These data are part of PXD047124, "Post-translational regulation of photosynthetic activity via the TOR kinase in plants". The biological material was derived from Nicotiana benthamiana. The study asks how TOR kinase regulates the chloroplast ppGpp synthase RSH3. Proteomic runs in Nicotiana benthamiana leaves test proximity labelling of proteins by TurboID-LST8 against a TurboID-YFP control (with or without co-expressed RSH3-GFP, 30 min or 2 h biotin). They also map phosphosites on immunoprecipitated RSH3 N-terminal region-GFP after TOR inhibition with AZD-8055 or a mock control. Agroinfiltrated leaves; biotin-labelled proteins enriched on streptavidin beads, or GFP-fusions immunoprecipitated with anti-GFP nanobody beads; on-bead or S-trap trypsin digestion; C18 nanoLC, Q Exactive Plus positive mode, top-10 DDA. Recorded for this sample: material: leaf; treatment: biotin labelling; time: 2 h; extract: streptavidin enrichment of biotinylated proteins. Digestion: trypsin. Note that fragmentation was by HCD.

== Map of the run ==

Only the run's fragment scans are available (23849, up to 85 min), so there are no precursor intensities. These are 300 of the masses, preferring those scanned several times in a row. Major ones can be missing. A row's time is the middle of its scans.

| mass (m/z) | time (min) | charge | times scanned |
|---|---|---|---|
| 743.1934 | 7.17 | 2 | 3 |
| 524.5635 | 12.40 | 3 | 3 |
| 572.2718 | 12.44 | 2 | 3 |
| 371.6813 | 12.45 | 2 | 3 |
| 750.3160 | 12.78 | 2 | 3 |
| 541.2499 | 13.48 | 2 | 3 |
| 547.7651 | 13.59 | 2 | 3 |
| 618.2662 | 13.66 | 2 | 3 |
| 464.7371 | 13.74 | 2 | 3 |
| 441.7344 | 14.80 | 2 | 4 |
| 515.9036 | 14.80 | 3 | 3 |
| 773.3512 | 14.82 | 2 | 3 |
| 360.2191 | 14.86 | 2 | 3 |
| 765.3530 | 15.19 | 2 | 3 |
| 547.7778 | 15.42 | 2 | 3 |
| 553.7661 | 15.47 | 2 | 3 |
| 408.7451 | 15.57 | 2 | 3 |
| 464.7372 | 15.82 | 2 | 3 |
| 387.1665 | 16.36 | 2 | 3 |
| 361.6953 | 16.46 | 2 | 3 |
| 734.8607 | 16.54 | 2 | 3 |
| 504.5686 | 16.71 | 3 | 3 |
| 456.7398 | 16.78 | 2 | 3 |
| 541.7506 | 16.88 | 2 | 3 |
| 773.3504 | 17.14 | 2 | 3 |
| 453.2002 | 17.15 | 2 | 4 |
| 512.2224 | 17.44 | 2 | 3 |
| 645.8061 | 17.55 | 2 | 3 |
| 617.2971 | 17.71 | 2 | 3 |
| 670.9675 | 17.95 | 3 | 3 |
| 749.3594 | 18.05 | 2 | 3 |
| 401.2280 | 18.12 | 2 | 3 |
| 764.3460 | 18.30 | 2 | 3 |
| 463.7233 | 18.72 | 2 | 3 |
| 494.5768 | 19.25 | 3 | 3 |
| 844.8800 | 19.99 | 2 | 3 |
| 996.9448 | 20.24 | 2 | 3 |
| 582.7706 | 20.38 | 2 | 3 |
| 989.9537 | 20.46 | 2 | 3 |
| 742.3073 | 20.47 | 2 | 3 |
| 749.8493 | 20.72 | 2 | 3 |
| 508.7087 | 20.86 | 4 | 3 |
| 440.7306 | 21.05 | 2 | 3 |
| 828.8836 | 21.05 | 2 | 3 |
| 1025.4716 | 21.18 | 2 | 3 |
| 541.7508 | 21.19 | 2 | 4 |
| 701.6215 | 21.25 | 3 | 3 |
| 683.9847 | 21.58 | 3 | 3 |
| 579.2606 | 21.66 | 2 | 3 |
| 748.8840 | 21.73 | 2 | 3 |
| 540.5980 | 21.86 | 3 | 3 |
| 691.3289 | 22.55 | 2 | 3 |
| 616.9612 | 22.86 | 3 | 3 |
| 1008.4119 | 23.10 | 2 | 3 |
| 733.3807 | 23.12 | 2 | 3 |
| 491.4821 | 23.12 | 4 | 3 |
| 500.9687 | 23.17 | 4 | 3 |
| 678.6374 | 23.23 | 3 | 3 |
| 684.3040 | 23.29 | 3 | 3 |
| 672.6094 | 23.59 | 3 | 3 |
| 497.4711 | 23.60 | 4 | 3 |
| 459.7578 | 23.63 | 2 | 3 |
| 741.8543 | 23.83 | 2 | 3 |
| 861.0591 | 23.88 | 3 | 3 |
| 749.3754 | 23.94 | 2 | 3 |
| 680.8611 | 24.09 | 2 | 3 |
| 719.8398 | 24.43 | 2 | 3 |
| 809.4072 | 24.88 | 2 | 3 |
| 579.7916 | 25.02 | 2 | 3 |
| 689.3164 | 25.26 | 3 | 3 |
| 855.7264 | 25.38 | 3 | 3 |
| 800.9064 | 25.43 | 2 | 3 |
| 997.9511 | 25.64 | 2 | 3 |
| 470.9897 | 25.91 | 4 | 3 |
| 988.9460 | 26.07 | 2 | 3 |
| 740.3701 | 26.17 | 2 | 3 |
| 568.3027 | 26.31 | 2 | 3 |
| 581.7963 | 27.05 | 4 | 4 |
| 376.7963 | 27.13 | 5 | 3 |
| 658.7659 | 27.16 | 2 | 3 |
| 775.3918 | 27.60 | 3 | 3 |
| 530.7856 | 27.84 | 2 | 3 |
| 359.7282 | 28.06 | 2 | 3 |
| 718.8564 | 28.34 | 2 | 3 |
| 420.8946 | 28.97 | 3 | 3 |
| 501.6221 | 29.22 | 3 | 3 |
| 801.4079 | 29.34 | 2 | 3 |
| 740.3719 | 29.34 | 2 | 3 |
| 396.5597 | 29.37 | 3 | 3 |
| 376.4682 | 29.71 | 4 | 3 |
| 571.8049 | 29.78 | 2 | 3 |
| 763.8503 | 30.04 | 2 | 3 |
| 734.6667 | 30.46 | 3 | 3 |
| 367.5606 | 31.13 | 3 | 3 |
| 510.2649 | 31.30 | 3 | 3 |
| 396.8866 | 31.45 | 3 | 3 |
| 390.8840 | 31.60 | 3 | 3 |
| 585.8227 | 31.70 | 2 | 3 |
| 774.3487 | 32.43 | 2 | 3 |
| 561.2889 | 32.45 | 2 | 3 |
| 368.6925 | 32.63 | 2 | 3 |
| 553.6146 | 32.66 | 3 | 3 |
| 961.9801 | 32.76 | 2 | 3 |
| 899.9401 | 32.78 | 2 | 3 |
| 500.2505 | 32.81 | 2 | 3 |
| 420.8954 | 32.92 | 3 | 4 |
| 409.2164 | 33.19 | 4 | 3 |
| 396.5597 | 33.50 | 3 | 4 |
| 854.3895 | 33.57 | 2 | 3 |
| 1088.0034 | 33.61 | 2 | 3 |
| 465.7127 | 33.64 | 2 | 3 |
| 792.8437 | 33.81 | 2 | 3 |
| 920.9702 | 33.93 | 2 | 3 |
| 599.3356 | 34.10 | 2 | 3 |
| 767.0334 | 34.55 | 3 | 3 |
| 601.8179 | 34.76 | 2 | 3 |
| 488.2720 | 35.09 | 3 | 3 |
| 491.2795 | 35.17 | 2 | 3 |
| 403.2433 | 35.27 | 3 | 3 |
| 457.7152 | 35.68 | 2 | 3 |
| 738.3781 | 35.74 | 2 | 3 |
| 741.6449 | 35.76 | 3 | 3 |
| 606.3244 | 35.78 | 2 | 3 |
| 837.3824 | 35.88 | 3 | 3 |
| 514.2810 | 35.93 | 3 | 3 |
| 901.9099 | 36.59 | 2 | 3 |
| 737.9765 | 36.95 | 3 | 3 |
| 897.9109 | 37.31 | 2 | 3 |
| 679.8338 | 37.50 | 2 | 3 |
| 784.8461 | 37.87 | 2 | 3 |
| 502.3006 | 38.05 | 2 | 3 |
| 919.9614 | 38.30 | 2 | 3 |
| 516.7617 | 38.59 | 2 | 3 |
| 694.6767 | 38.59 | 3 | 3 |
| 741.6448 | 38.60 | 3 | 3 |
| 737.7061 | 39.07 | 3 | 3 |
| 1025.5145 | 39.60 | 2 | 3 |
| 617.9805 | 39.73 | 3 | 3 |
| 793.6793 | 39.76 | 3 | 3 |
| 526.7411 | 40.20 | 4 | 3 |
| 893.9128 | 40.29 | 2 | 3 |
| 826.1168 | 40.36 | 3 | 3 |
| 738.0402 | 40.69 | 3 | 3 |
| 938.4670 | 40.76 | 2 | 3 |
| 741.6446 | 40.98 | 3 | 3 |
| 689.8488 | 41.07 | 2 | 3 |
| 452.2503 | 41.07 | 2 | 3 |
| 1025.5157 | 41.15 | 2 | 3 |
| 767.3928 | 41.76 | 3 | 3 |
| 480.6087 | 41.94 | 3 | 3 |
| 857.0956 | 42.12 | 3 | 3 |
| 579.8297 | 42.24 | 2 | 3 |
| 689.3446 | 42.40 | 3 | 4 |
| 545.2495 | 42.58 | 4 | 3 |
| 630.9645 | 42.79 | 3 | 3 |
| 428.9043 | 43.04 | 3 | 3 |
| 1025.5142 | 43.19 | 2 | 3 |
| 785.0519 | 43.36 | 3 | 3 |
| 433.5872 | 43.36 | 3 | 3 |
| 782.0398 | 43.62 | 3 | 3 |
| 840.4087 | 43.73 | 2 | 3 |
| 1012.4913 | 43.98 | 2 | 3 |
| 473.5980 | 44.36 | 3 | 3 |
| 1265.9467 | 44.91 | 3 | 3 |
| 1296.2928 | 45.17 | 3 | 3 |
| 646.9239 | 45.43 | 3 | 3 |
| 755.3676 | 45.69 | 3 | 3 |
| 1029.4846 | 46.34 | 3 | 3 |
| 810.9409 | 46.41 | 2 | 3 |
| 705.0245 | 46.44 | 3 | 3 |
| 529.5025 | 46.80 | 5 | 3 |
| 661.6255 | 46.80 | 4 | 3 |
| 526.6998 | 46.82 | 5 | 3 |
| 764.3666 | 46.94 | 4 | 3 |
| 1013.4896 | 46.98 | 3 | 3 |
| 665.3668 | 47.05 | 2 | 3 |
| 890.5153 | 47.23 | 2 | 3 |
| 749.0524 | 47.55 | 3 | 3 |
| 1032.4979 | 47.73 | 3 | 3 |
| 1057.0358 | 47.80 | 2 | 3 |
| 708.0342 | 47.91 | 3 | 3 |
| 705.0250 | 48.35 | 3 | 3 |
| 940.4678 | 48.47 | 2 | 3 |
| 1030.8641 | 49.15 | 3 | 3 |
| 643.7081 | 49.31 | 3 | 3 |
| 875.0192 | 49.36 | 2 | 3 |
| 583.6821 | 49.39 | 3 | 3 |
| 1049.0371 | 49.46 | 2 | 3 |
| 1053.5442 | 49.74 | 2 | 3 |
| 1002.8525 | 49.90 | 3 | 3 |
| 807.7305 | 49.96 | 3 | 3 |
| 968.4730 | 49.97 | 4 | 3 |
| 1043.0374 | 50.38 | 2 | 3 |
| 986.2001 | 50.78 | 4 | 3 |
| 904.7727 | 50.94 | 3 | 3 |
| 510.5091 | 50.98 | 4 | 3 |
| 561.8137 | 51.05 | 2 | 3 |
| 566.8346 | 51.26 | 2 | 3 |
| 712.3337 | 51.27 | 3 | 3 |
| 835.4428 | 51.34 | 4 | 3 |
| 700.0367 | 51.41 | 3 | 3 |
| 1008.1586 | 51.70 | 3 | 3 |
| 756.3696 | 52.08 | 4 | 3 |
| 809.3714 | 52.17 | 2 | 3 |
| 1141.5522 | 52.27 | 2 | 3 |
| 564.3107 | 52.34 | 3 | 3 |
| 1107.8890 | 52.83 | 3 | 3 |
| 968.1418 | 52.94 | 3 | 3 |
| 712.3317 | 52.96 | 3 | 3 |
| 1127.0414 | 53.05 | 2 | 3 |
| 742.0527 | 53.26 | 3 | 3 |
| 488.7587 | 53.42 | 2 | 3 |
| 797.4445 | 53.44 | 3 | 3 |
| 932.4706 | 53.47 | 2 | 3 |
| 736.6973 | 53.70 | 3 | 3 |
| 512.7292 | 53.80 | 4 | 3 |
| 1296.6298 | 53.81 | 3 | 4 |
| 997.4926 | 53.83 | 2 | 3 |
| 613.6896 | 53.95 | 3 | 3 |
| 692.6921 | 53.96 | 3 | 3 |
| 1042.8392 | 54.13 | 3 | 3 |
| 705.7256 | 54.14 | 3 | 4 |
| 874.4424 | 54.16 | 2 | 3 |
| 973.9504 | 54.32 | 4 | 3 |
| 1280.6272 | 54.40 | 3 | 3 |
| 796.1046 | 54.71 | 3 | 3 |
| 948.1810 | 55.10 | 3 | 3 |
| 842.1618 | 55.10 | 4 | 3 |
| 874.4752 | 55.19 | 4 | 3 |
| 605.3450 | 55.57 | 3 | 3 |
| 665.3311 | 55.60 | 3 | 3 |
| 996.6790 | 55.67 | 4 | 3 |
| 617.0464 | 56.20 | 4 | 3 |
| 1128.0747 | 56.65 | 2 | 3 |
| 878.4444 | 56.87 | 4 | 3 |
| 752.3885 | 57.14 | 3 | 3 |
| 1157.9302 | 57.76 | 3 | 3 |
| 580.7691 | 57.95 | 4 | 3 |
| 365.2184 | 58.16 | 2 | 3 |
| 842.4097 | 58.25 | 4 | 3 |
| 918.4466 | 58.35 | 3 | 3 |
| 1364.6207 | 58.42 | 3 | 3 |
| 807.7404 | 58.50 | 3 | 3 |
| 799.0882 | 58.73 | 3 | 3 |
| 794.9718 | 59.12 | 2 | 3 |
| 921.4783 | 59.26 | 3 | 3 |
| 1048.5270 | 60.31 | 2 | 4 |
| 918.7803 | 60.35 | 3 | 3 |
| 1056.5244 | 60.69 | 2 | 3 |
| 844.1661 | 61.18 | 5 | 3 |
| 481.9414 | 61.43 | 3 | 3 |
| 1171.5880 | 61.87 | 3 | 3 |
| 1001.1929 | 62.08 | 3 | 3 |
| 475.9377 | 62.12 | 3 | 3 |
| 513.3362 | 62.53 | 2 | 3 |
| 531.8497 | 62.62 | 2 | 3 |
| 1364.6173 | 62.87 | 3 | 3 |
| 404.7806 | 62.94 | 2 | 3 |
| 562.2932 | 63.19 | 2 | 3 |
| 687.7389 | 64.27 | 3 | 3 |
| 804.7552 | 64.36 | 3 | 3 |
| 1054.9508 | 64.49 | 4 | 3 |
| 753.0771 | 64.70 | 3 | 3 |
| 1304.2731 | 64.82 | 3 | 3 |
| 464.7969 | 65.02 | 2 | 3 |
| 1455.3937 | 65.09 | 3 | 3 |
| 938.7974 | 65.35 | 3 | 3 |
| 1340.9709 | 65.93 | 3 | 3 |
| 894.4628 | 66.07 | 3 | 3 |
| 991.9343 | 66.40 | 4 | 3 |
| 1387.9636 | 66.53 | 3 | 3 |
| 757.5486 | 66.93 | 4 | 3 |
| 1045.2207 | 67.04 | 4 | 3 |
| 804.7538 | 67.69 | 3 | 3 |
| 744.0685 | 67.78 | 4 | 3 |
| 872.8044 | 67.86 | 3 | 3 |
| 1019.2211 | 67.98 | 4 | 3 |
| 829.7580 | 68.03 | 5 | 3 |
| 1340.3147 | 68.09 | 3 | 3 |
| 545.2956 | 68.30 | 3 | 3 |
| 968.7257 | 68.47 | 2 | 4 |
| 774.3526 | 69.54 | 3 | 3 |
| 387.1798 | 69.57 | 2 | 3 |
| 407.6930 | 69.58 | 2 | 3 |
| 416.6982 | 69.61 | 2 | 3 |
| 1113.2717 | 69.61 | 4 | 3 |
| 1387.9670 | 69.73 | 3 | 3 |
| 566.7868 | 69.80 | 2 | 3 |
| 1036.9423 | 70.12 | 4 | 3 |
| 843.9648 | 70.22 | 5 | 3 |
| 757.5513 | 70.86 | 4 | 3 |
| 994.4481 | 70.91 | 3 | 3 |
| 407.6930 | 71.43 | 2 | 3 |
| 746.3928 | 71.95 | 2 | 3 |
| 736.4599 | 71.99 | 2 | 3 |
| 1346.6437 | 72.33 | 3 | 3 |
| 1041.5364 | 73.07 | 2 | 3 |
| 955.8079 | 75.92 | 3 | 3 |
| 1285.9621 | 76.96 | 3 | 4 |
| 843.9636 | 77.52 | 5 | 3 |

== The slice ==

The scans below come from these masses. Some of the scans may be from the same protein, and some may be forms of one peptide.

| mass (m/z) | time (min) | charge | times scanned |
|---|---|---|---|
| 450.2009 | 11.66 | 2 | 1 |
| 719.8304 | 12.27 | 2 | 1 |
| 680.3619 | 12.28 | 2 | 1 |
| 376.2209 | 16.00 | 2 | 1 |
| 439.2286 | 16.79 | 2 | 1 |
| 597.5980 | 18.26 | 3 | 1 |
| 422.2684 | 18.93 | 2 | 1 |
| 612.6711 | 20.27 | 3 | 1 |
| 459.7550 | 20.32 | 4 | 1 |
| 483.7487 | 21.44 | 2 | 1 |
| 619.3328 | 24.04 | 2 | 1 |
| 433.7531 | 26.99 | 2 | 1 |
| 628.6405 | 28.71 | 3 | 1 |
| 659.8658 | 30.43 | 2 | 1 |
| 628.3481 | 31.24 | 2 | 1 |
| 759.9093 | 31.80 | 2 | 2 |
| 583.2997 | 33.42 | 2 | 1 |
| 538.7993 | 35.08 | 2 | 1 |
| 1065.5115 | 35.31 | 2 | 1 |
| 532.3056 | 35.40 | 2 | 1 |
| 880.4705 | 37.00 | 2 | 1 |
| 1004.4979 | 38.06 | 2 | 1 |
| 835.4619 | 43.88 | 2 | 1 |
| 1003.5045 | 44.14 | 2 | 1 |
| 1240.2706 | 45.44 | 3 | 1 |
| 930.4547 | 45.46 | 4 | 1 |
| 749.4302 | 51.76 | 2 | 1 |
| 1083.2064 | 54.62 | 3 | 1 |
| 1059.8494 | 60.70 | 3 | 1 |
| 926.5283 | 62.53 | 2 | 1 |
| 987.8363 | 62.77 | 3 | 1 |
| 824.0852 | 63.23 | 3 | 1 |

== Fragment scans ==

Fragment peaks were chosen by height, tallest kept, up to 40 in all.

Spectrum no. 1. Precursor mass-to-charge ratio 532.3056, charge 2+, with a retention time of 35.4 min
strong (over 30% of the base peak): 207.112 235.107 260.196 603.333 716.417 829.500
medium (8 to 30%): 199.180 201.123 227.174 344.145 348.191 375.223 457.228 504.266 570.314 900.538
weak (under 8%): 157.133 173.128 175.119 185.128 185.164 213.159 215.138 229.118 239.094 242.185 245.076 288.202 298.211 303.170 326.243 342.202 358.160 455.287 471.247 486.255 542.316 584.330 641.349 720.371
Fragment matches:
260.196  y2
375.223  y3
504.266  y4
603.333  y5
716.417  y6
829.500  y7
900.538  y8
235.107  b2
348.191  b3
242.185  y2-H2O
486.255  y4-H2O
207.112  a2
157.133  int(AL-CO)
185.128  int(AL)
185.164  int(LV-CO)
199.180  int(LL-CO)
201.123  int(VE-CO)
213.159  int(LV)
227.174  int(LL)
229.118  int(VE)
245.076  int(ED)
298.211  int(ALL)
326.243  int(LLV)
342.202  int(LVE)
344.145  int(VED)
358.160  int(EDL)
455.287  int(LLVE)
457.228  int(LVED)
Interpretation: YALLVEDLK
Certainty: near certain, 99%

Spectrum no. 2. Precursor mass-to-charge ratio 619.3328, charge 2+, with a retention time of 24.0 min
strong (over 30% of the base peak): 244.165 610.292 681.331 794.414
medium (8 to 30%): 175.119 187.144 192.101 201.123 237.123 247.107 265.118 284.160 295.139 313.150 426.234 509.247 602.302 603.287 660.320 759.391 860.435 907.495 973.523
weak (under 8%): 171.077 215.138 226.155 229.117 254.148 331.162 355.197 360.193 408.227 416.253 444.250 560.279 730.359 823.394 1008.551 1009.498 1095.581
Fragment matches:
175.119  y1
509.247  y5
610.292  y6
681.331  y7
794.414  y8
907.495  y9
1008.551  y10
1095.581  y11
331.162  b4
444.250  b5
313.150  b4-H2O
426.234  b5-H2O
416.253  a5
187.144  int(TI-CO)
215.138  int(TI)
Interpretation: AASTILATGGYGR
Certainty: near certain, 99%

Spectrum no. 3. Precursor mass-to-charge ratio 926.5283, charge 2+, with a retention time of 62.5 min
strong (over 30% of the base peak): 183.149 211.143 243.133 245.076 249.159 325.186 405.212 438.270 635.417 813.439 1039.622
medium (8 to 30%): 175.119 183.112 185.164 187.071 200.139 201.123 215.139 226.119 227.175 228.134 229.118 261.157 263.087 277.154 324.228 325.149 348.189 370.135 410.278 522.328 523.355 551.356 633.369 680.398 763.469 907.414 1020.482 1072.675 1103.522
Fragment matches:
263.087  y2
277.154  b2
405.212  b3
1039.622  b9
245.076  y2-H2O
249.159  a2
324.228  int(PIL)
325.186  int(PIN)
438.270  int(LPIN)
522.328  int(PTPIL)
551.356  int(PINIL)
680.398  int(PINILE)
Interpretation: YIQPTPILLPINILED
Certainty: likely, 75%

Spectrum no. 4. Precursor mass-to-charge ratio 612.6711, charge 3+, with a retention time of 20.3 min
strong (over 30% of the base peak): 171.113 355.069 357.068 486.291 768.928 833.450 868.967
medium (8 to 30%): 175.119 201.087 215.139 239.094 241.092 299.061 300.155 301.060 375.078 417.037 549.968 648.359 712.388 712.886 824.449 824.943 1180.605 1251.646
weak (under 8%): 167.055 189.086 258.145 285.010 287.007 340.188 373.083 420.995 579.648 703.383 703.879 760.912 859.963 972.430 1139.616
Fragment matches:
486.291  y4
1139.616  y10
648.359  y11²⁺
712.388  y12²⁺
768.928  y13²⁺
833.450  y14²⁺
868.967  y15²⁺
579.648  y15³⁺
171.113  b2
300.155  b3
258.145  y2-H2O
703.383  y12-H2O²⁺
703.879  y12-NH3²⁺
824.449  y14-H2O²⁺
824.943  y14-NH3²⁺
859.963  y15-H2O²⁺
201.087  int(AE)
340.188  int(PLE)
712.886  y12²⁺+i
Interpretation: VAEIQRPGENQKPLEK
Certainty: very likely, 90%

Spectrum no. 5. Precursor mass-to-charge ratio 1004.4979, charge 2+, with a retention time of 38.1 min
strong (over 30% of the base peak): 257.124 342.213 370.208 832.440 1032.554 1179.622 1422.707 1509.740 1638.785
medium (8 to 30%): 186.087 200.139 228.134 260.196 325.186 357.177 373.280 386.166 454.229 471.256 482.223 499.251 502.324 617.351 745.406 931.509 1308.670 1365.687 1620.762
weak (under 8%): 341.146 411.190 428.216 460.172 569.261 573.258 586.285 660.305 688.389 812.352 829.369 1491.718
Fragment matches:
260.196  y2
373.280  y3
502.324  y4
617.351  y5
688.389  y6
745.406  y7
832.440  y8
931.509  y9
1032.554  y10
1179.622  y11
1308.670  y12
1365.687  y13
1422.707  y14
1509.740  y15
1638.785  y16
257.124  b3
370.208  b4
499.251  b5
586.285  b6
829.369  b9
1491.718  y15-H2O
1620.762  y16-H2O
482.223  b5-NH3
569.261  b6-NH3
342.213  a4
471.256  a5
186.087  int(AN)
200.139  int(NI-CO)
228.134  int(NI)
357.177  int(NIE)
428.216  int(ANIE)
Interpretation: AANIESGGEFTVSGADEILK
Certainty: near certain, 99%

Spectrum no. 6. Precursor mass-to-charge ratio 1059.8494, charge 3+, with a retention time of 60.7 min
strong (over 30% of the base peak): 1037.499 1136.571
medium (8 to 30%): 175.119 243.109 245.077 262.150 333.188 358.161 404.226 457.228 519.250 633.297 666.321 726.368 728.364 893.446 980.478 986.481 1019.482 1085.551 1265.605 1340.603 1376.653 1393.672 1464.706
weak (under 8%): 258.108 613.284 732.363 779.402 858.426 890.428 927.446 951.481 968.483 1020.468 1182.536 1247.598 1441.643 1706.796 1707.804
Fragment matches:
175.119  y1
262.150  y2
333.188  y3
404.226  y4
519.250  y5
666.321  y6
779.402  y7
893.446  y8
980.478  y9
1037.499  y10
1136.571  y11
1265.605  y12
1393.672  y13
1464.706  y14
1706.796  y16
245.077  b2
358.161  b3
457.228  b4
858.426  b8
986.481  b9
1085.551  b10
1019.482  y10-H2O
1020.468  y10-NH3
1247.598  y12-H2O
1376.653  y13-NH3
613.284  b6-H2O
726.368  b7-H2O
243.109  int(NQ)
258.108  int(QE)
1707.804  y16+i
Interpretation: EDIVSSLNQVESAVNQAQEVGSNIFDAASR
Certainty: near certain, 99%

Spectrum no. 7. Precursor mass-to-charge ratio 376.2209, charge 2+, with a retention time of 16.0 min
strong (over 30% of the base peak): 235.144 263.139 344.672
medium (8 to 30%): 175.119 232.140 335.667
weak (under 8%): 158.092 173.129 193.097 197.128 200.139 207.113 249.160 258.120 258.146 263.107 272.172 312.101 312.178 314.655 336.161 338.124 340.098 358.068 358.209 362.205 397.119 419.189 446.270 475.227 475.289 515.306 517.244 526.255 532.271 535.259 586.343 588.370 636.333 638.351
Fragment matches:
638.351  y6
200.139  y2-H2O
Interpretation: IGVYTAK
Certainty: long shot, 25%
Also possible: LGVYTAK (long shot, 25%); ISGYIAK (long shot, 5%)

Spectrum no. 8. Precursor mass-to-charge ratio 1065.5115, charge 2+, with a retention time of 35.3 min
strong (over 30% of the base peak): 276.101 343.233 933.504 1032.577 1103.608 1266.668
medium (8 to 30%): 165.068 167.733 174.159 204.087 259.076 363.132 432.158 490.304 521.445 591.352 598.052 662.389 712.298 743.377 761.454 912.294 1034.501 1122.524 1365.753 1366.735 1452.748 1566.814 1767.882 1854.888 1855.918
Fragment matches:
343.233  y3
490.304  y4
591.352  y5
662.389  y6
761.454  y7
933.504  y9
1032.577  y10
1103.608  y11
1266.668  y12
1365.753  y13
1452.748  y14
1566.814  y15
1767.882  y17
1854.888  y18
276.101  b2
363.132  b3
259.076  b2-NH3
432.158  b4-H2O
Interpretation: M[+15.9949]QSSNNSVYAVGDVATFPVK
Certainty: near certain, 99%

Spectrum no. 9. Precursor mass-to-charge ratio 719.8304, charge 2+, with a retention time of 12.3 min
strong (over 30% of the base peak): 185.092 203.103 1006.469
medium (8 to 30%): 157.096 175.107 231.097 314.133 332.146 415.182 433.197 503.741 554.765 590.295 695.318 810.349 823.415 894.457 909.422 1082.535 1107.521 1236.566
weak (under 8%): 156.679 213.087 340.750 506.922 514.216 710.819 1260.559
Fragment matches:
695.318  y7
810.349  y8
909.422  y9
1006.469  y10
503.741  y10²⁺
1107.521  y11
1236.566  y12
203.103  b2
332.146  b3
433.197  b4
185.092  b2-H2O
314.133  b3-H2O
415.182  b4-H2O
175.107  a2
710.819  precursor-H2O²⁺
213.087  int(TE-H2O)
231.097  int(TE)
514.216  int(PVDSD)
Interpretation: TTETPVDSDSSTAK
Certainty: very likely, 90%

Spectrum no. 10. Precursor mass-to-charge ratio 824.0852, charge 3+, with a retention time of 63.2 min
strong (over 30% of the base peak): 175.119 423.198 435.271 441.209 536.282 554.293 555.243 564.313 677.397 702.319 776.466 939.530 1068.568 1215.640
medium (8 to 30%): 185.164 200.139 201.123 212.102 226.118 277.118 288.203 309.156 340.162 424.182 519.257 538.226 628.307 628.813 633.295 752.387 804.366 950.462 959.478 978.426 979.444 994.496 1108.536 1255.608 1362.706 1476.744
Fragment matches:
175.119  y1
288.203  y2
435.271  y3
564.313  y4
677.397  y5
776.466  y6
939.530  y7
1068.568  y8
1215.640  y9
1362.706  y10
1476.744  y11
212.102  b2
340.162  b3
441.209  b4
554.293  b5
752.387  b7
994.496  b10
1108.536  b11
1255.608  b12
950.462  y16-NH3²⁺
423.198  b4-H2O
424.182  b4-NH3
536.282  b5-H2O
226.118  int(PQ)
277.118  int(FE)
538.226  int(NFFE)
Interpretation: NPQTIPTGGQNFFEYVLEFIR
Certainty: near certain, 99%

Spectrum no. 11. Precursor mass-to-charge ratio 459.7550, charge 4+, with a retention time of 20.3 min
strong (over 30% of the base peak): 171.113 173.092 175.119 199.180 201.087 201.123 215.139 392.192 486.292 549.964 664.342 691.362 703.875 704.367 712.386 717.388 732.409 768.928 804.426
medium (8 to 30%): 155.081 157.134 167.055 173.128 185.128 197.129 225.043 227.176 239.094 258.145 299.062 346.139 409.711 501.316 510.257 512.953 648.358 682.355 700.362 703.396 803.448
The same neutral mass as scan 4, at another charge and at about the same time. Recurring here: scan 4's b2, y4, y11²⁺, y12²⁺ and y13²⁺.
Fragment matches:
486.292  y4
648.358  y11²⁺
712.386  y12²⁺
768.928  y13²⁺
512.953  y13³⁺
171.113  b2
258.145  y2-H2O
703.875  y12-NH3²⁺
Interpretation: VAEIQRPGENQKPLEK
Certainty: very likely, 90%

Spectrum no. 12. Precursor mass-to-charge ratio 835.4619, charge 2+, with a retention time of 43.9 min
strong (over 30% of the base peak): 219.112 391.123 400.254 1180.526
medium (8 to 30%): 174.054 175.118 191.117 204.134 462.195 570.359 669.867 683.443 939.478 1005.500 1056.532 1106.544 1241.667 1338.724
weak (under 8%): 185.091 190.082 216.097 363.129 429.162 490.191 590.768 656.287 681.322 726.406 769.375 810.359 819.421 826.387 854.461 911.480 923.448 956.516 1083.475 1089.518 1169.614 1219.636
Fragment matches:
204.134  y2
400.254  y4
570.359  y6
683.443  y7
1241.667  y12
1338.724  y13
669.867  y13²⁺
726.406  y14²⁺
219.112  b2
191.117  a2
429.162  int(PSED)
656.287  int(PSEDQV)
Interpretation: FALPSEDQVLGLPVGK
Certainty: very likely, 90%
Probably co-isolated: TNSFLTWESLESVR/2 at m/z 834.92, with y1 175.118, b2 216.097, y7 819.421, y8 1005.500, y9 1106.544, y10 1219.636

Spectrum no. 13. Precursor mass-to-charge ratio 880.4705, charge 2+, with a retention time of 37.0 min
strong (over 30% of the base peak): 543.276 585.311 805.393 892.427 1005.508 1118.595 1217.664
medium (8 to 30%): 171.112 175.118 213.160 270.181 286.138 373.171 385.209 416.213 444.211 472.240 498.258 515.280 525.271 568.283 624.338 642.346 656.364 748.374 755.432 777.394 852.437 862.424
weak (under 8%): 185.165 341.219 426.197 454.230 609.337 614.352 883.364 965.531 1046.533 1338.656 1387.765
Fragment matches:
175.118  y1
585.311  y5
748.374  y6
805.393  y7
892.427  y8
1005.508  y9
1118.595  y10
1217.664  y11
609.337  y11²⁺
1387.765  y13
171.112  b2
373.171  b4
543.276  b6
642.346  b7
755.432  b8
568.283  y5-NH3
525.271  b6-H2O
624.338  b7-H2O
515.280  a6
614.352  a7
185.165  int(LV-CO)
213.160  int(LV)
270.181  int(GLV)
286.138  int(DGL)
385.209  int(DGLV)
Interpretation: VASDGLVILSGYPGQQR
Certainty: near certain, 99%

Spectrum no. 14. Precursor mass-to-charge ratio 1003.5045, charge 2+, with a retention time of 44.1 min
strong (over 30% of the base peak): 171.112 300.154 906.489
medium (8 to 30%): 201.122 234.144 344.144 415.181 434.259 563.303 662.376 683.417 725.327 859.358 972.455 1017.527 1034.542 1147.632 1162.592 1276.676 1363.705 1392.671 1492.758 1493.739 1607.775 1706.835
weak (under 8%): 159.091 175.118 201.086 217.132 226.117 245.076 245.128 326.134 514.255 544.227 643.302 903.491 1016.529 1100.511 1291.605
Fragment matches:
234.144  y2
434.259  y4
563.303  y5
662.376  y6
906.489  y8
1034.542  y9
1147.632  y10
1276.676  y11
1363.705  y12
1492.758  y13
1607.775  y14
1706.835  y15
171.112  b2
300.154  b3
514.255  b5
643.302  b6
859.358  b8
972.455  b9
1100.511  b10
1016.529  y9-H2O
1017.527  y9-NH3
201.086  int(AE)
201.122  int(SL)
217.132  int(PF-CO)
226.117  int(QP)
245.076  int(DE)
245.128  int(PF)
326.134  int(EVD-H2O)
344.144  int(EVD)
415.181  int(AEVD)
Interpretation: VAEVDESELQPFVESLSK
Certainty: near certain, 99%

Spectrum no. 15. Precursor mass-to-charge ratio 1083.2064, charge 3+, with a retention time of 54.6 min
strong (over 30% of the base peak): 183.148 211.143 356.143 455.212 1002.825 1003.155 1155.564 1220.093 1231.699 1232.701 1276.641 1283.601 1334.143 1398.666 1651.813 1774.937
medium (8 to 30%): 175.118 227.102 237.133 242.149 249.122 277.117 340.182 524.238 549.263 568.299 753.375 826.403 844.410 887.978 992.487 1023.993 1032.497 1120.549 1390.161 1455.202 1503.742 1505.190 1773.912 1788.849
Fragment matches:
175.118  y1
549.263  y5
992.487  y9
1120.549  y11
1283.601  y12
1651.813  y16
826.403  y16²⁺
1788.849  y17
1032.497  y19²⁺
1155.564  y21²⁺
1220.093  y22²⁺
1276.641  y23²⁺
1334.143  y24²⁺
1398.666  y25²⁺
1455.202  y26²⁺
1503.742  y27²⁺
1002.825  y27³⁺
242.149  b3
1023.993  y19-NH3²⁺
1390.161  y25-NH3²⁺
183.148  int(LP-CO)
211.143  int(LP)
249.122  int(EF-CO)
277.117  int(EF)
455.212  int(PLED)
568.299  int(PLEDL)
1003.155  y27³⁺+i
Interpretation: AGLPLEDLEFVQFHPTGIYGAGC[+57.0215]LITEGSR
Certainty: near certain, 99%

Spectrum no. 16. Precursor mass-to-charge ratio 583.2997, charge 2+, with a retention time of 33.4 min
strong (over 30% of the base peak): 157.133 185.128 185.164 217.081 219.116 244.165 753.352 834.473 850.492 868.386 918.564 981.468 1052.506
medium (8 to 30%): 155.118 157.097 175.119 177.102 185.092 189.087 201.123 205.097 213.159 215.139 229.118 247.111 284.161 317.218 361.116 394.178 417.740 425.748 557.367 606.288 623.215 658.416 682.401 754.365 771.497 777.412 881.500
Fragment matches:
317.218  y3
606.288  y5
753.352  y6
868.386  y7
981.468  y8
1052.506  y9
185.128  b2
157.133  a2
201.123  int(LD-CO)
229.118  int(LD)
361.116  int(C[+57.0215]EA)
Interpretation: IALDFC[+57.0215]EAVK
Certainty: near certain, 99%

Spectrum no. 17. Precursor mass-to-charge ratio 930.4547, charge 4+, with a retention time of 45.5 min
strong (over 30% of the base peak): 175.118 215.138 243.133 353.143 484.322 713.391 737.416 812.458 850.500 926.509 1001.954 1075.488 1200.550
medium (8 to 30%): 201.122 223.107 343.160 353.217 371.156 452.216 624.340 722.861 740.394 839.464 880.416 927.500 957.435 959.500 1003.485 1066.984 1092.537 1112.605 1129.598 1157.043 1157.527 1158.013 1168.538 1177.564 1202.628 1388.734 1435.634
Fragment matches:
740.394  y7
839.464  y8
926.509  y9
1112.605  y11
1001.954  y18²⁺
1075.488  y19²⁺
1157.043  y20²⁺
1200.550  y21²⁺
353.217  b4
624.340  b7
737.416  b8
850.500  b9
1066.984  y19-NH3²⁺
1168.538  y21-CH4SO²⁺
1202.628  b13-H2O
1388.734  b15-H2O
201.122  int(TV)
343.160  int(AVGD)
371.156  int(PDGT)
Interpretation: APIAVGDIIPDGTVSYFDEQDQM[+15.9949]QSVSVHSLAQGK
Certainty: very likely, 90%

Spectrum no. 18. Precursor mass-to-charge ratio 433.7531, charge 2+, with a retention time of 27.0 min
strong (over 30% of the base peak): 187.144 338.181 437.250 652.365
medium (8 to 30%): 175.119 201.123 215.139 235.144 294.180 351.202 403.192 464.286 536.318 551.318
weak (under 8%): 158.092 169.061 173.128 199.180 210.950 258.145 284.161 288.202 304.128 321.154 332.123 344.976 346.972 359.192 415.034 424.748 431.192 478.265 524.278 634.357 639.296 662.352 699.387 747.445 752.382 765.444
Fragment matches:
294.180  y2
351.202  y3
464.286  y4
551.318  y5
652.365  y6
765.444  y7
215.139  b2
634.357  y6-H2O
747.445  y7-H2O
187.144  a2
424.748  precursor-H2O²⁺
173.128  int(SL-CO)
201.123  int(SL)
258.145  int(SLG)
359.192  int(TSLG)
Interpretation: TLTSLGFK
Certainty: near certain, 99%

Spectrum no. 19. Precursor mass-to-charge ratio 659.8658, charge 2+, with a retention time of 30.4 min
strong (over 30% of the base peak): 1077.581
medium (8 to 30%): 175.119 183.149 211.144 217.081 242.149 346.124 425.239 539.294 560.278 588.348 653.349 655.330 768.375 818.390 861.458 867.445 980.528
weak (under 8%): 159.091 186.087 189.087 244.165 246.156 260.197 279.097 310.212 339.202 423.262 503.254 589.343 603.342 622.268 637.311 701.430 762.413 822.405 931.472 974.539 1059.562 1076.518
Fragment matches:
260.197  y2
423.262  y3
653.349  y5
768.375  y6
867.445  y7
980.528  y8
1077.581  y9
539.294  y9²⁺
603.342  y10²⁺
242.149  b2
339.202  b3
1059.562  y9-H2O
183.149  int(PI-CO)
189.087  int(DT-CO)
211.144  int(PI)
217.081  int(DT)
310.212  int(PIV)
346.124  int(DTE)
425.239  int(PIVD)
655.330  int(PIVDTE)
Interpretation: [+42.0106]-AKPIVDTEYLK
Certainty: near certain, 99%

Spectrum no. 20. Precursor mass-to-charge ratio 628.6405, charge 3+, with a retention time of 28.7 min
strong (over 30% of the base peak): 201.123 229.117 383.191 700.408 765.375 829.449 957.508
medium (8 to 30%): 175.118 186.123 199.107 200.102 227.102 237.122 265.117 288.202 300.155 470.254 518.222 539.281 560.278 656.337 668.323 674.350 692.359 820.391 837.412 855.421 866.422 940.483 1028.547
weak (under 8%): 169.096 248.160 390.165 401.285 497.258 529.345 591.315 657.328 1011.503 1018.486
Fragment matches: none
Interpretation: not identified

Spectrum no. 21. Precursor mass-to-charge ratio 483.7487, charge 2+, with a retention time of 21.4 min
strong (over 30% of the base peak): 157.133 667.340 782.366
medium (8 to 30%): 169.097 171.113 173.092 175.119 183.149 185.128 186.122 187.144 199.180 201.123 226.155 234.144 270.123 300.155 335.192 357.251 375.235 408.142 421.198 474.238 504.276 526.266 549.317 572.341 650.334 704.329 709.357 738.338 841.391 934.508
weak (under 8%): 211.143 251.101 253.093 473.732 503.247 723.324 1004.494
Fragment matches:
175.119  y1
375.235  y3
504.276  y4
667.340  y5
782.366  y6
185.128  b2
300.155  b3
157.133  a2
201.123  int(IS)
408.142  int(DYE)
Interpretation: AIDYEISR
Certainty: near certain, 99%

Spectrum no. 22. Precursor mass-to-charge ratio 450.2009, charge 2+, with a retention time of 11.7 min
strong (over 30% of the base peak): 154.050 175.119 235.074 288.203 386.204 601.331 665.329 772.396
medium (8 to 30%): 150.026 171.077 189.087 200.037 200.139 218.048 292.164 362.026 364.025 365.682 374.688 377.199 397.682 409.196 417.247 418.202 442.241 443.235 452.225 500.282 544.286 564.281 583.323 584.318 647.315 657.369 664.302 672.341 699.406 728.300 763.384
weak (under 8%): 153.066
Fragment matches:
175.119  y1
288.203  y2
417.247  y3
564.281  y4
665.329  y5
235.074  b2
500.282  y4-CH4SO
601.331  y5-CH4SO
647.315  y5-H2O
397.682  y6-H2O²⁺
171.077  b2-CH4SO
418.202  precursor-CH4SO²⁺
Interpretation: SM[+15.9949]TM[+15.9949]EIR
Certainty: near certain, 99%
Probably co-isolated: KDITGNPR/2 at m/z 450.75, with y4 443.235, y5 544.286, y6 657.369, y7 772.396

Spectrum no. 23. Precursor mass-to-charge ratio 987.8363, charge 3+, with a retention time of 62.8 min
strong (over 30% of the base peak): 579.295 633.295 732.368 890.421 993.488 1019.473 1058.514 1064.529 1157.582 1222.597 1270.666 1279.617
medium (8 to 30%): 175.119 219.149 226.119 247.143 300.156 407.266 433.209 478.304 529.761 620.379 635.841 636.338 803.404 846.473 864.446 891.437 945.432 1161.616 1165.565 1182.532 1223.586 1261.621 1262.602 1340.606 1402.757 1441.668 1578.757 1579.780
Fragment matches:
407.266  y3
478.304  y4
620.379  y6
864.446  y8
993.488  y9
1064.529  y10
1165.565  y11
1222.597  y12
1279.617  y13
1578.757  y16
247.143  b2
433.209  b4
945.432  b9
1058.514  b10
1157.582  b11
1270.666  b12
1262.602  y13-NH3
219.149  a2
226.119  int(PQ)
300.156  int(EGI)
Interpretation: FVADPQTEGIVLIGEIGGTAEEDAAAFIK
Certainty: very likely, 90%

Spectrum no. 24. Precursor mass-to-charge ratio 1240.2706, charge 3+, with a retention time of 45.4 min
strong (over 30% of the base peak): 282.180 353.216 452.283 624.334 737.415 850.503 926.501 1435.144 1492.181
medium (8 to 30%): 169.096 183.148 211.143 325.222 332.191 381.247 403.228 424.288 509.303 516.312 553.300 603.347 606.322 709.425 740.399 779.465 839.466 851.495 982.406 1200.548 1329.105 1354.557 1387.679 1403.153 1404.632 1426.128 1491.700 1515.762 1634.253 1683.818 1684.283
The same neutral mass as scan 17, at another charge and at about the same time. Shared peaks include that scan's b4, b7, b8, b9, y7, y8, y9 and y21²⁺.
Fragment matches:
332.191  y3
403.228  y4
516.312  y5
603.347  y6
740.399  y7
839.466  y8
926.501  y9
1387.679  y13
1515.762  y14
1200.548  y21²⁺
1329.105  y24²⁺
1435.144  y26²⁺
1491.700  y27²⁺
1634.253  y30²⁺
169.096  b2
282.180  b3
353.216  b4
452.283  b5
509.303  b6
624.334  b7
737.415  b8
850.503  b9
1403.153  y26-CH4SO²⁺
1426.128  y26-H2O²⁺
606.322  b7-H2O
325.222  a4
424.288  a5
709.425  a8
183.148  int(PI-CO)
211.143  int(PI)
381.247  int(PIAV)
Interpretation: APIAVGDIIPDGTVSYFDEQDQM[+15.9949]QSVSVHSLAQGK
Certainty: near certain, 99%

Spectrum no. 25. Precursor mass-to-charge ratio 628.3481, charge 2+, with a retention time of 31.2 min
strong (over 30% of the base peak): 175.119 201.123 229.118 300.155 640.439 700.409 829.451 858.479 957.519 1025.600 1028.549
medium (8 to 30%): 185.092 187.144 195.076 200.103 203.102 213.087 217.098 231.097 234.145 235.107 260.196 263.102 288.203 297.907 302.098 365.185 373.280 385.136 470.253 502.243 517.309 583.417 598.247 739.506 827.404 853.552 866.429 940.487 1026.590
Fragment matches:
260.196  y2
373.280  y3
583.417  y5
640.439  y6
739.506  y7
853.552  y8
1025.600  y10
231.097  b2
213.087  b2-H2O
385.136  b4-H2O
598.247  b6-H2O
203.102  a2
Interpretation: ETGDNVGPLLLK
Certainty: near certain, 99%

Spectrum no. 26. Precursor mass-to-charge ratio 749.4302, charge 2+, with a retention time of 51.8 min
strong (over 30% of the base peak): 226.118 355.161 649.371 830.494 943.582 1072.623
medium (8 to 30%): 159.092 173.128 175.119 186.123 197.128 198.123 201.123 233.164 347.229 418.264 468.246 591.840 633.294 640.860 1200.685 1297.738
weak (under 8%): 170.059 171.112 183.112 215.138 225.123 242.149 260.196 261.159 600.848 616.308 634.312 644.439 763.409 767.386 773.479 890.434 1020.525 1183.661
Fragment matches:
260.196  y2
347.229  y3
418.264  y4
644.439  y6
773.479  y7
830.494  y8
943.582  y9
1072.623  y10
1200.685  y11
600.848  y11²⁺
1297.738  y12
649.371  y12²⁺
201.123  b2
1183.661  y11-NH3
591.840  y11-H2O²⁺
640.860  y12-NH3²⁺
183.112  b2-H2O
173.128  a2
171.112  int(LG)
198.123  int(PQ-CO)
226.118  int(PQ)
355.161  int(PQE)
468.246  int(PQEL)
Interpretation: LSPQELGELIASIK
Certainty: near certain, 99%

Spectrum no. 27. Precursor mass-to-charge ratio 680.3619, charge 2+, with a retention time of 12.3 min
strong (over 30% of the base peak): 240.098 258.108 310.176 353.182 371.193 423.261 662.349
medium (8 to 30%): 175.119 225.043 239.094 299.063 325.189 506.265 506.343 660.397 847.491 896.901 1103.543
Fragment matches: none
Interpretation: unassigned

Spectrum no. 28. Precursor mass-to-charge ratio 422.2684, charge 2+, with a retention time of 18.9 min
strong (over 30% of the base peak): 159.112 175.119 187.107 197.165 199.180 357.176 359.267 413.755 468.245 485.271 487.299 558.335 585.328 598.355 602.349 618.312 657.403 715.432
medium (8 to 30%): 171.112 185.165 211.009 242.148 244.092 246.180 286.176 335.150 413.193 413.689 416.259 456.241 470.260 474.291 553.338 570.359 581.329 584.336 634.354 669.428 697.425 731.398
Fragment matches:
246.180  y2
359.267  y3
474.291  y4
602.349  y5
715.432  y6
485.271  b4
598.355  b5
697.425  b6
584.336  y5-H2O
585.328  y5-NH3
468.245  b4-NH3
581.329  b5-NH3
570.359  a5
669.428  a6
413.755  precursor-NH3²⁺
357.176  int(IQD)
456.241  int(QDLV)
470.260  int(IQDL)
Interpretation: KIQDLVK
Certainty: near certain, 99%

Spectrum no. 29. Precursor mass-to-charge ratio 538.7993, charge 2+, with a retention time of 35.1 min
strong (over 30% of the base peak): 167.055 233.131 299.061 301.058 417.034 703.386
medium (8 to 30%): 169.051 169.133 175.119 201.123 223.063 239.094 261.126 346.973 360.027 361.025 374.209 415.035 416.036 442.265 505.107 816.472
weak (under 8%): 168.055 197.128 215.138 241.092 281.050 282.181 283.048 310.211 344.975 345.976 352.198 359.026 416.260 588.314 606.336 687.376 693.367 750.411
Fragment matches:
175.119  y1
606.336  y6
703.386  y7
352.198  y7²⁺
816.472  y8
261.126  b2
374.209  b3
197.128  b2-CH4SO
310.211  b3-CH4SO
233.131  a2
Interpretation: M[+15.9949]IIPGFIGGR
Certainty: very likely, 90%

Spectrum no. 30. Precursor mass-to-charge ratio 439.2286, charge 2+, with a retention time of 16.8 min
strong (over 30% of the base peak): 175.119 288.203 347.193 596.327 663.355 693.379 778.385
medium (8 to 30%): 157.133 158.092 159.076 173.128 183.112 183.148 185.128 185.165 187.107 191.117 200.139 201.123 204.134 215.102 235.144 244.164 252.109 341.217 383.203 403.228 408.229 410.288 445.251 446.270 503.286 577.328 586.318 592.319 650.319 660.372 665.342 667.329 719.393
Fragment matches:
175.119  y1
445.251  y4
592.319  y5
663.355  y6
778.385  y7
215.102  b2
158.092  y1-NH3
187.107  a2
Interpretation: VDAFAQAR
Certainty: near certain, 99%

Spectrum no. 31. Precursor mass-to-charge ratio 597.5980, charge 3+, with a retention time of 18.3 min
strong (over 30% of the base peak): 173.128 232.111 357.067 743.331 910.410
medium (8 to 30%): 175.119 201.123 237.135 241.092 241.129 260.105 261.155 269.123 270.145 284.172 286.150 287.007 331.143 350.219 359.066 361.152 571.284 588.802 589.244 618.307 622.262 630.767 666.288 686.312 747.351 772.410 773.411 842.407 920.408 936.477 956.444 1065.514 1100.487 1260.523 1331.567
Fragment matches:
284.172  y2
571.284  y5
286.150  y5²⁺
686.312  y6
743.331  y7
842.407  y8
956.444  y9
1100.487  y11
1260.523  y12
630.767  y12²⁺
1331.567  y13
666.288  y13²⁺
201.123  b2
361.152  b3
622.262  y12-NH3²⁺
173.128  a2
232.111  int(C[+57.0215]V-CO)
260.105  int(C[+57.0215]V)
331.143  int(C[+57.0215]VA)
Interpretation: SLC[+57.0215]VAC[+57.0215]GSNVGDGTEHK
Certainty: near certain, 99%

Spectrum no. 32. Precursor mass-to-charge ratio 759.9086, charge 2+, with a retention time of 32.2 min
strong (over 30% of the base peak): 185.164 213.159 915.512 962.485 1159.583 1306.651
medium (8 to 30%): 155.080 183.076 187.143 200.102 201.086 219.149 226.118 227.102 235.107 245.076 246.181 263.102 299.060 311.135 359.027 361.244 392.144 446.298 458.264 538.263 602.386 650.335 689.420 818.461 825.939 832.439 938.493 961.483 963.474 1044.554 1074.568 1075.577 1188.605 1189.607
Fragment matches:
246.181  y2
446.298  y4
602.386  y6
689.420  y7
818.461  y8
915.512  y9
458.264  y9²⁺
1044.554  y10
1159.583  y11
1306.651  y12
213.159  b2
185.164  a2
227.102  int(EP)
235.107  int(FD-CO)
245.076  int(DE)
263.102  int(FD)
392.144  int(FDE)
Interpretation: IVFDEPESGVTVVK
Certainty: near certain, 99%

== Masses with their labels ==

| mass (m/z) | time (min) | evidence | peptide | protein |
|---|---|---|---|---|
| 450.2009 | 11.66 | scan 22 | SM[+15.9949]TM[+15.9949]EIR | Succinate dehydrogenase [ubiquinone] flavoprotein subunit, mitochondrial (A0A1U7Y5Z6) |
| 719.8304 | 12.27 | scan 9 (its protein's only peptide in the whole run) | TTETPVDSDSSTAK | Chaperone protein DnaJ (A0A1S4DCN5) (rests on one peptide) |
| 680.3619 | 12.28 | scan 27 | unknown | - |
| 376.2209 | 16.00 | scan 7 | IGVYTAK (only a guess) | Acyl-[acyl-carrier-protein] desaturase (A0A1U7VYG9), if the peptide is right |
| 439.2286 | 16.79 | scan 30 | VDAFAQAR | acetyl-CoA C-acyltransferase (A0A1U7YAL7) |
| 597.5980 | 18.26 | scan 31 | SLC[+57.0215]VAC[+57.0215]GSNVGDGTEHK | Dicarboxylate transporter 1, chloroplastic (A0A1U7WSM0) |
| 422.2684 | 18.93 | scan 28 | KIQDLVK | Heat shock protein 81-1-like (A0A1U7VZ16) |
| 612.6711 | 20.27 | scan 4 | VAEIQRPGENQKPLEK | Succinate dehydrogenase [ubiquinone] flavoprotein subunit, mitochondrial (A0A1U7Y5Z6) |
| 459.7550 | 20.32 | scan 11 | VAEIQRPGENQKPLEK | Succinate dehydrogenase [ubiquinone] flavoprotein subunit, mitochondrial (A0A1U7Y5Z6) |
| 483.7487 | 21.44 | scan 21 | AIDYEISR | Glutamyl-tRNA(Gln) amidotransferase subunit B, chloroplastic/mitochondrial (A0A1S4BCN1) |
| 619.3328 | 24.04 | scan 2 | AASTILATGGYGR | Succinate dehydrogenase [ubiquinone] flavoprotein subunit, mitochondrial (A0A1U7Y5Z6) |
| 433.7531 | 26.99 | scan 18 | TLTSLGFK | NbCAS |
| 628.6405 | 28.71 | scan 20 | unknown | - |
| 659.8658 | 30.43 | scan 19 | [+42.0106]-AKPIVDTEYLK | L-ascorbate peroxidase 3 (A0A1S4CKJ4) |
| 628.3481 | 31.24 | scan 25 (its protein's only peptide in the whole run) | ETGDNVGPLLLK | CDGSH iron-sulfur domain-containing protein NEET (A0A1U7YFB7) (rests on one peptide) |
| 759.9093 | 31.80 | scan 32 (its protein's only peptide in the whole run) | IVFDEPESGVTVVK | Activator of 90 kDa heat shock protein ATPase homolog (A0A1U7VXG2) (rests on one peptide) |
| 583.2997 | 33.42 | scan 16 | IALDFC[+57.0215]EAVK | L-ascorbate peroxidase 3 (A0A1S4CKJ4) |
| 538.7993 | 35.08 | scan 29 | M[+15.9949]IIPGFIGGR | NIA1 (or a close relative) |
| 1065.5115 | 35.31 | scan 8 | M[+15.9949]QSSNNSVYAVGDVATFPVK | monodehydroascorbate reductase (NADH) (A0A1U7VK36) |
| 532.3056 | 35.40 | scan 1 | YALLVEDLK | Glutaredoxin-dependent peroxiredoxin (R9W2E1) |
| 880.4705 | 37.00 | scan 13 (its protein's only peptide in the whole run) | VASDGLVILSGYPGQQR | Uncharacterized protein At3g49720-like isoform X1 (A0A1U7XNX4) (rests on one peptide) |
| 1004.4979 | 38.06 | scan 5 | AANIESGGEFTVSGADEILK | Glutaredoxin-dependent peroxiredoxin (R9W2E1) |
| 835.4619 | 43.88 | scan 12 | FALPSEDQVLGLPVGK | NIA1 (or a close relative) |
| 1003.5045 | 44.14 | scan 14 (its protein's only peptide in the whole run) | VAEVDESELQPFVESLSK | Delta-1-pyrroline-5-carboxylate dehydrogenase 12A1, mitochondrial (A0A1U7W7J9) (rests on one peptide) |
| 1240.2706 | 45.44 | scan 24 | APIAVGDIIPDGTVSYFDEQDQM[+15.9949]QSVSVHSLAQGK | Glutaredoxin-dependent peroxiredoxin (R9W2E1) |
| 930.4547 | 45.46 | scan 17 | APIAVGDIIPDGTVSYFDEQDQM[+15.9949]QSVSVHSLAQGK | Glutaredoxin-dependent peroxiredoxin (R9W2E1) |
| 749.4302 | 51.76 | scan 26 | LSPQELGELIASIK | Glutamyl-tRNA(Gln) amidotransferase subunit B, chloroplastic/mitochondrial (A0A1S4BCN1) |
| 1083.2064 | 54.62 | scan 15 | AGLPLEDLEFVQFHPTGIYGAGC[+57.0215]LITEGSR | Succinate dehydrogenase [ubiquinone] flavoprotein subunit, mitochondrial (A0A1U7Y5Z6) |
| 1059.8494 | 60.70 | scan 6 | EDIVSSLNQVESAVNQAQEVGSNIFDAASR | NbCAS |
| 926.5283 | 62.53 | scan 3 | YIQPTPILLPINILED (uncertain) | atpI, if the peptide is right |
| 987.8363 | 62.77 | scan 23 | FVADPQTEGIVLIGEIGGTAEEDAAAFIK | a variant or close relative of Succinate--CoA ligase [ADP-forming] subunit alpha-2, mitochondrial (A0AC58SW19) |
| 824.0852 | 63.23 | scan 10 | NPQTIPTGGQNFFEYVLEFIR | atpI |

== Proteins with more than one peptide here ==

- Scans 1, 5, 17 and 24: 3 peptides of Glutaredoxin-dependent peroxiredoxin (R9W2E1, Nicotiana benthamiana). These scans cover residues 2-36, 130-138 and 141-160 of its 162 residues.
- Scans 2, 4, 11, 15 and 22: 4 peptides of Succinate dehydrogenase [ubiquinone] flavoprotein subunit, mitochondrial (LOC104241425, A0A1U7Y5Z6, Nicotiana sylvestris). These scans cover residues 234-246, 268-297, 331-337 and 457-472 of its 630 residues.
- Scans 6 and 18: 2 peptides of Calcium-sensing receptor (NbCAS, K7ZLE1, Nicotiana benthamiana). These scans cover residues 70-99 and 327-334 of its 394 residues.
- Scans 12 and 29: 2 peptides of Nitrate reductase [NADH] 1 (NIA1, P11605, Nicotiana tabacum). These scans cover residues 289-298 and 669-684 of its 904 residues. Each could also come from a close relative.
- Scans 16 and 19: 2 peptides of L-ascorbate peroxidase 3 (LOC107819788, A0A1S4CKJ4, Nicotiana tabacum). These scans cover residues 2-12 and 74-83 of its 287 residues.
- Scans 21 and 26: 2 peptides of Glutamyl-tRNA(Gln) amidotransferase subunit B, chloroplastic/mitochondrial (LOC107806846, A0A1S4BCN1, Nicotiana tabacum). These scans cover residues 294-301 and 436-449 of its 465 residues.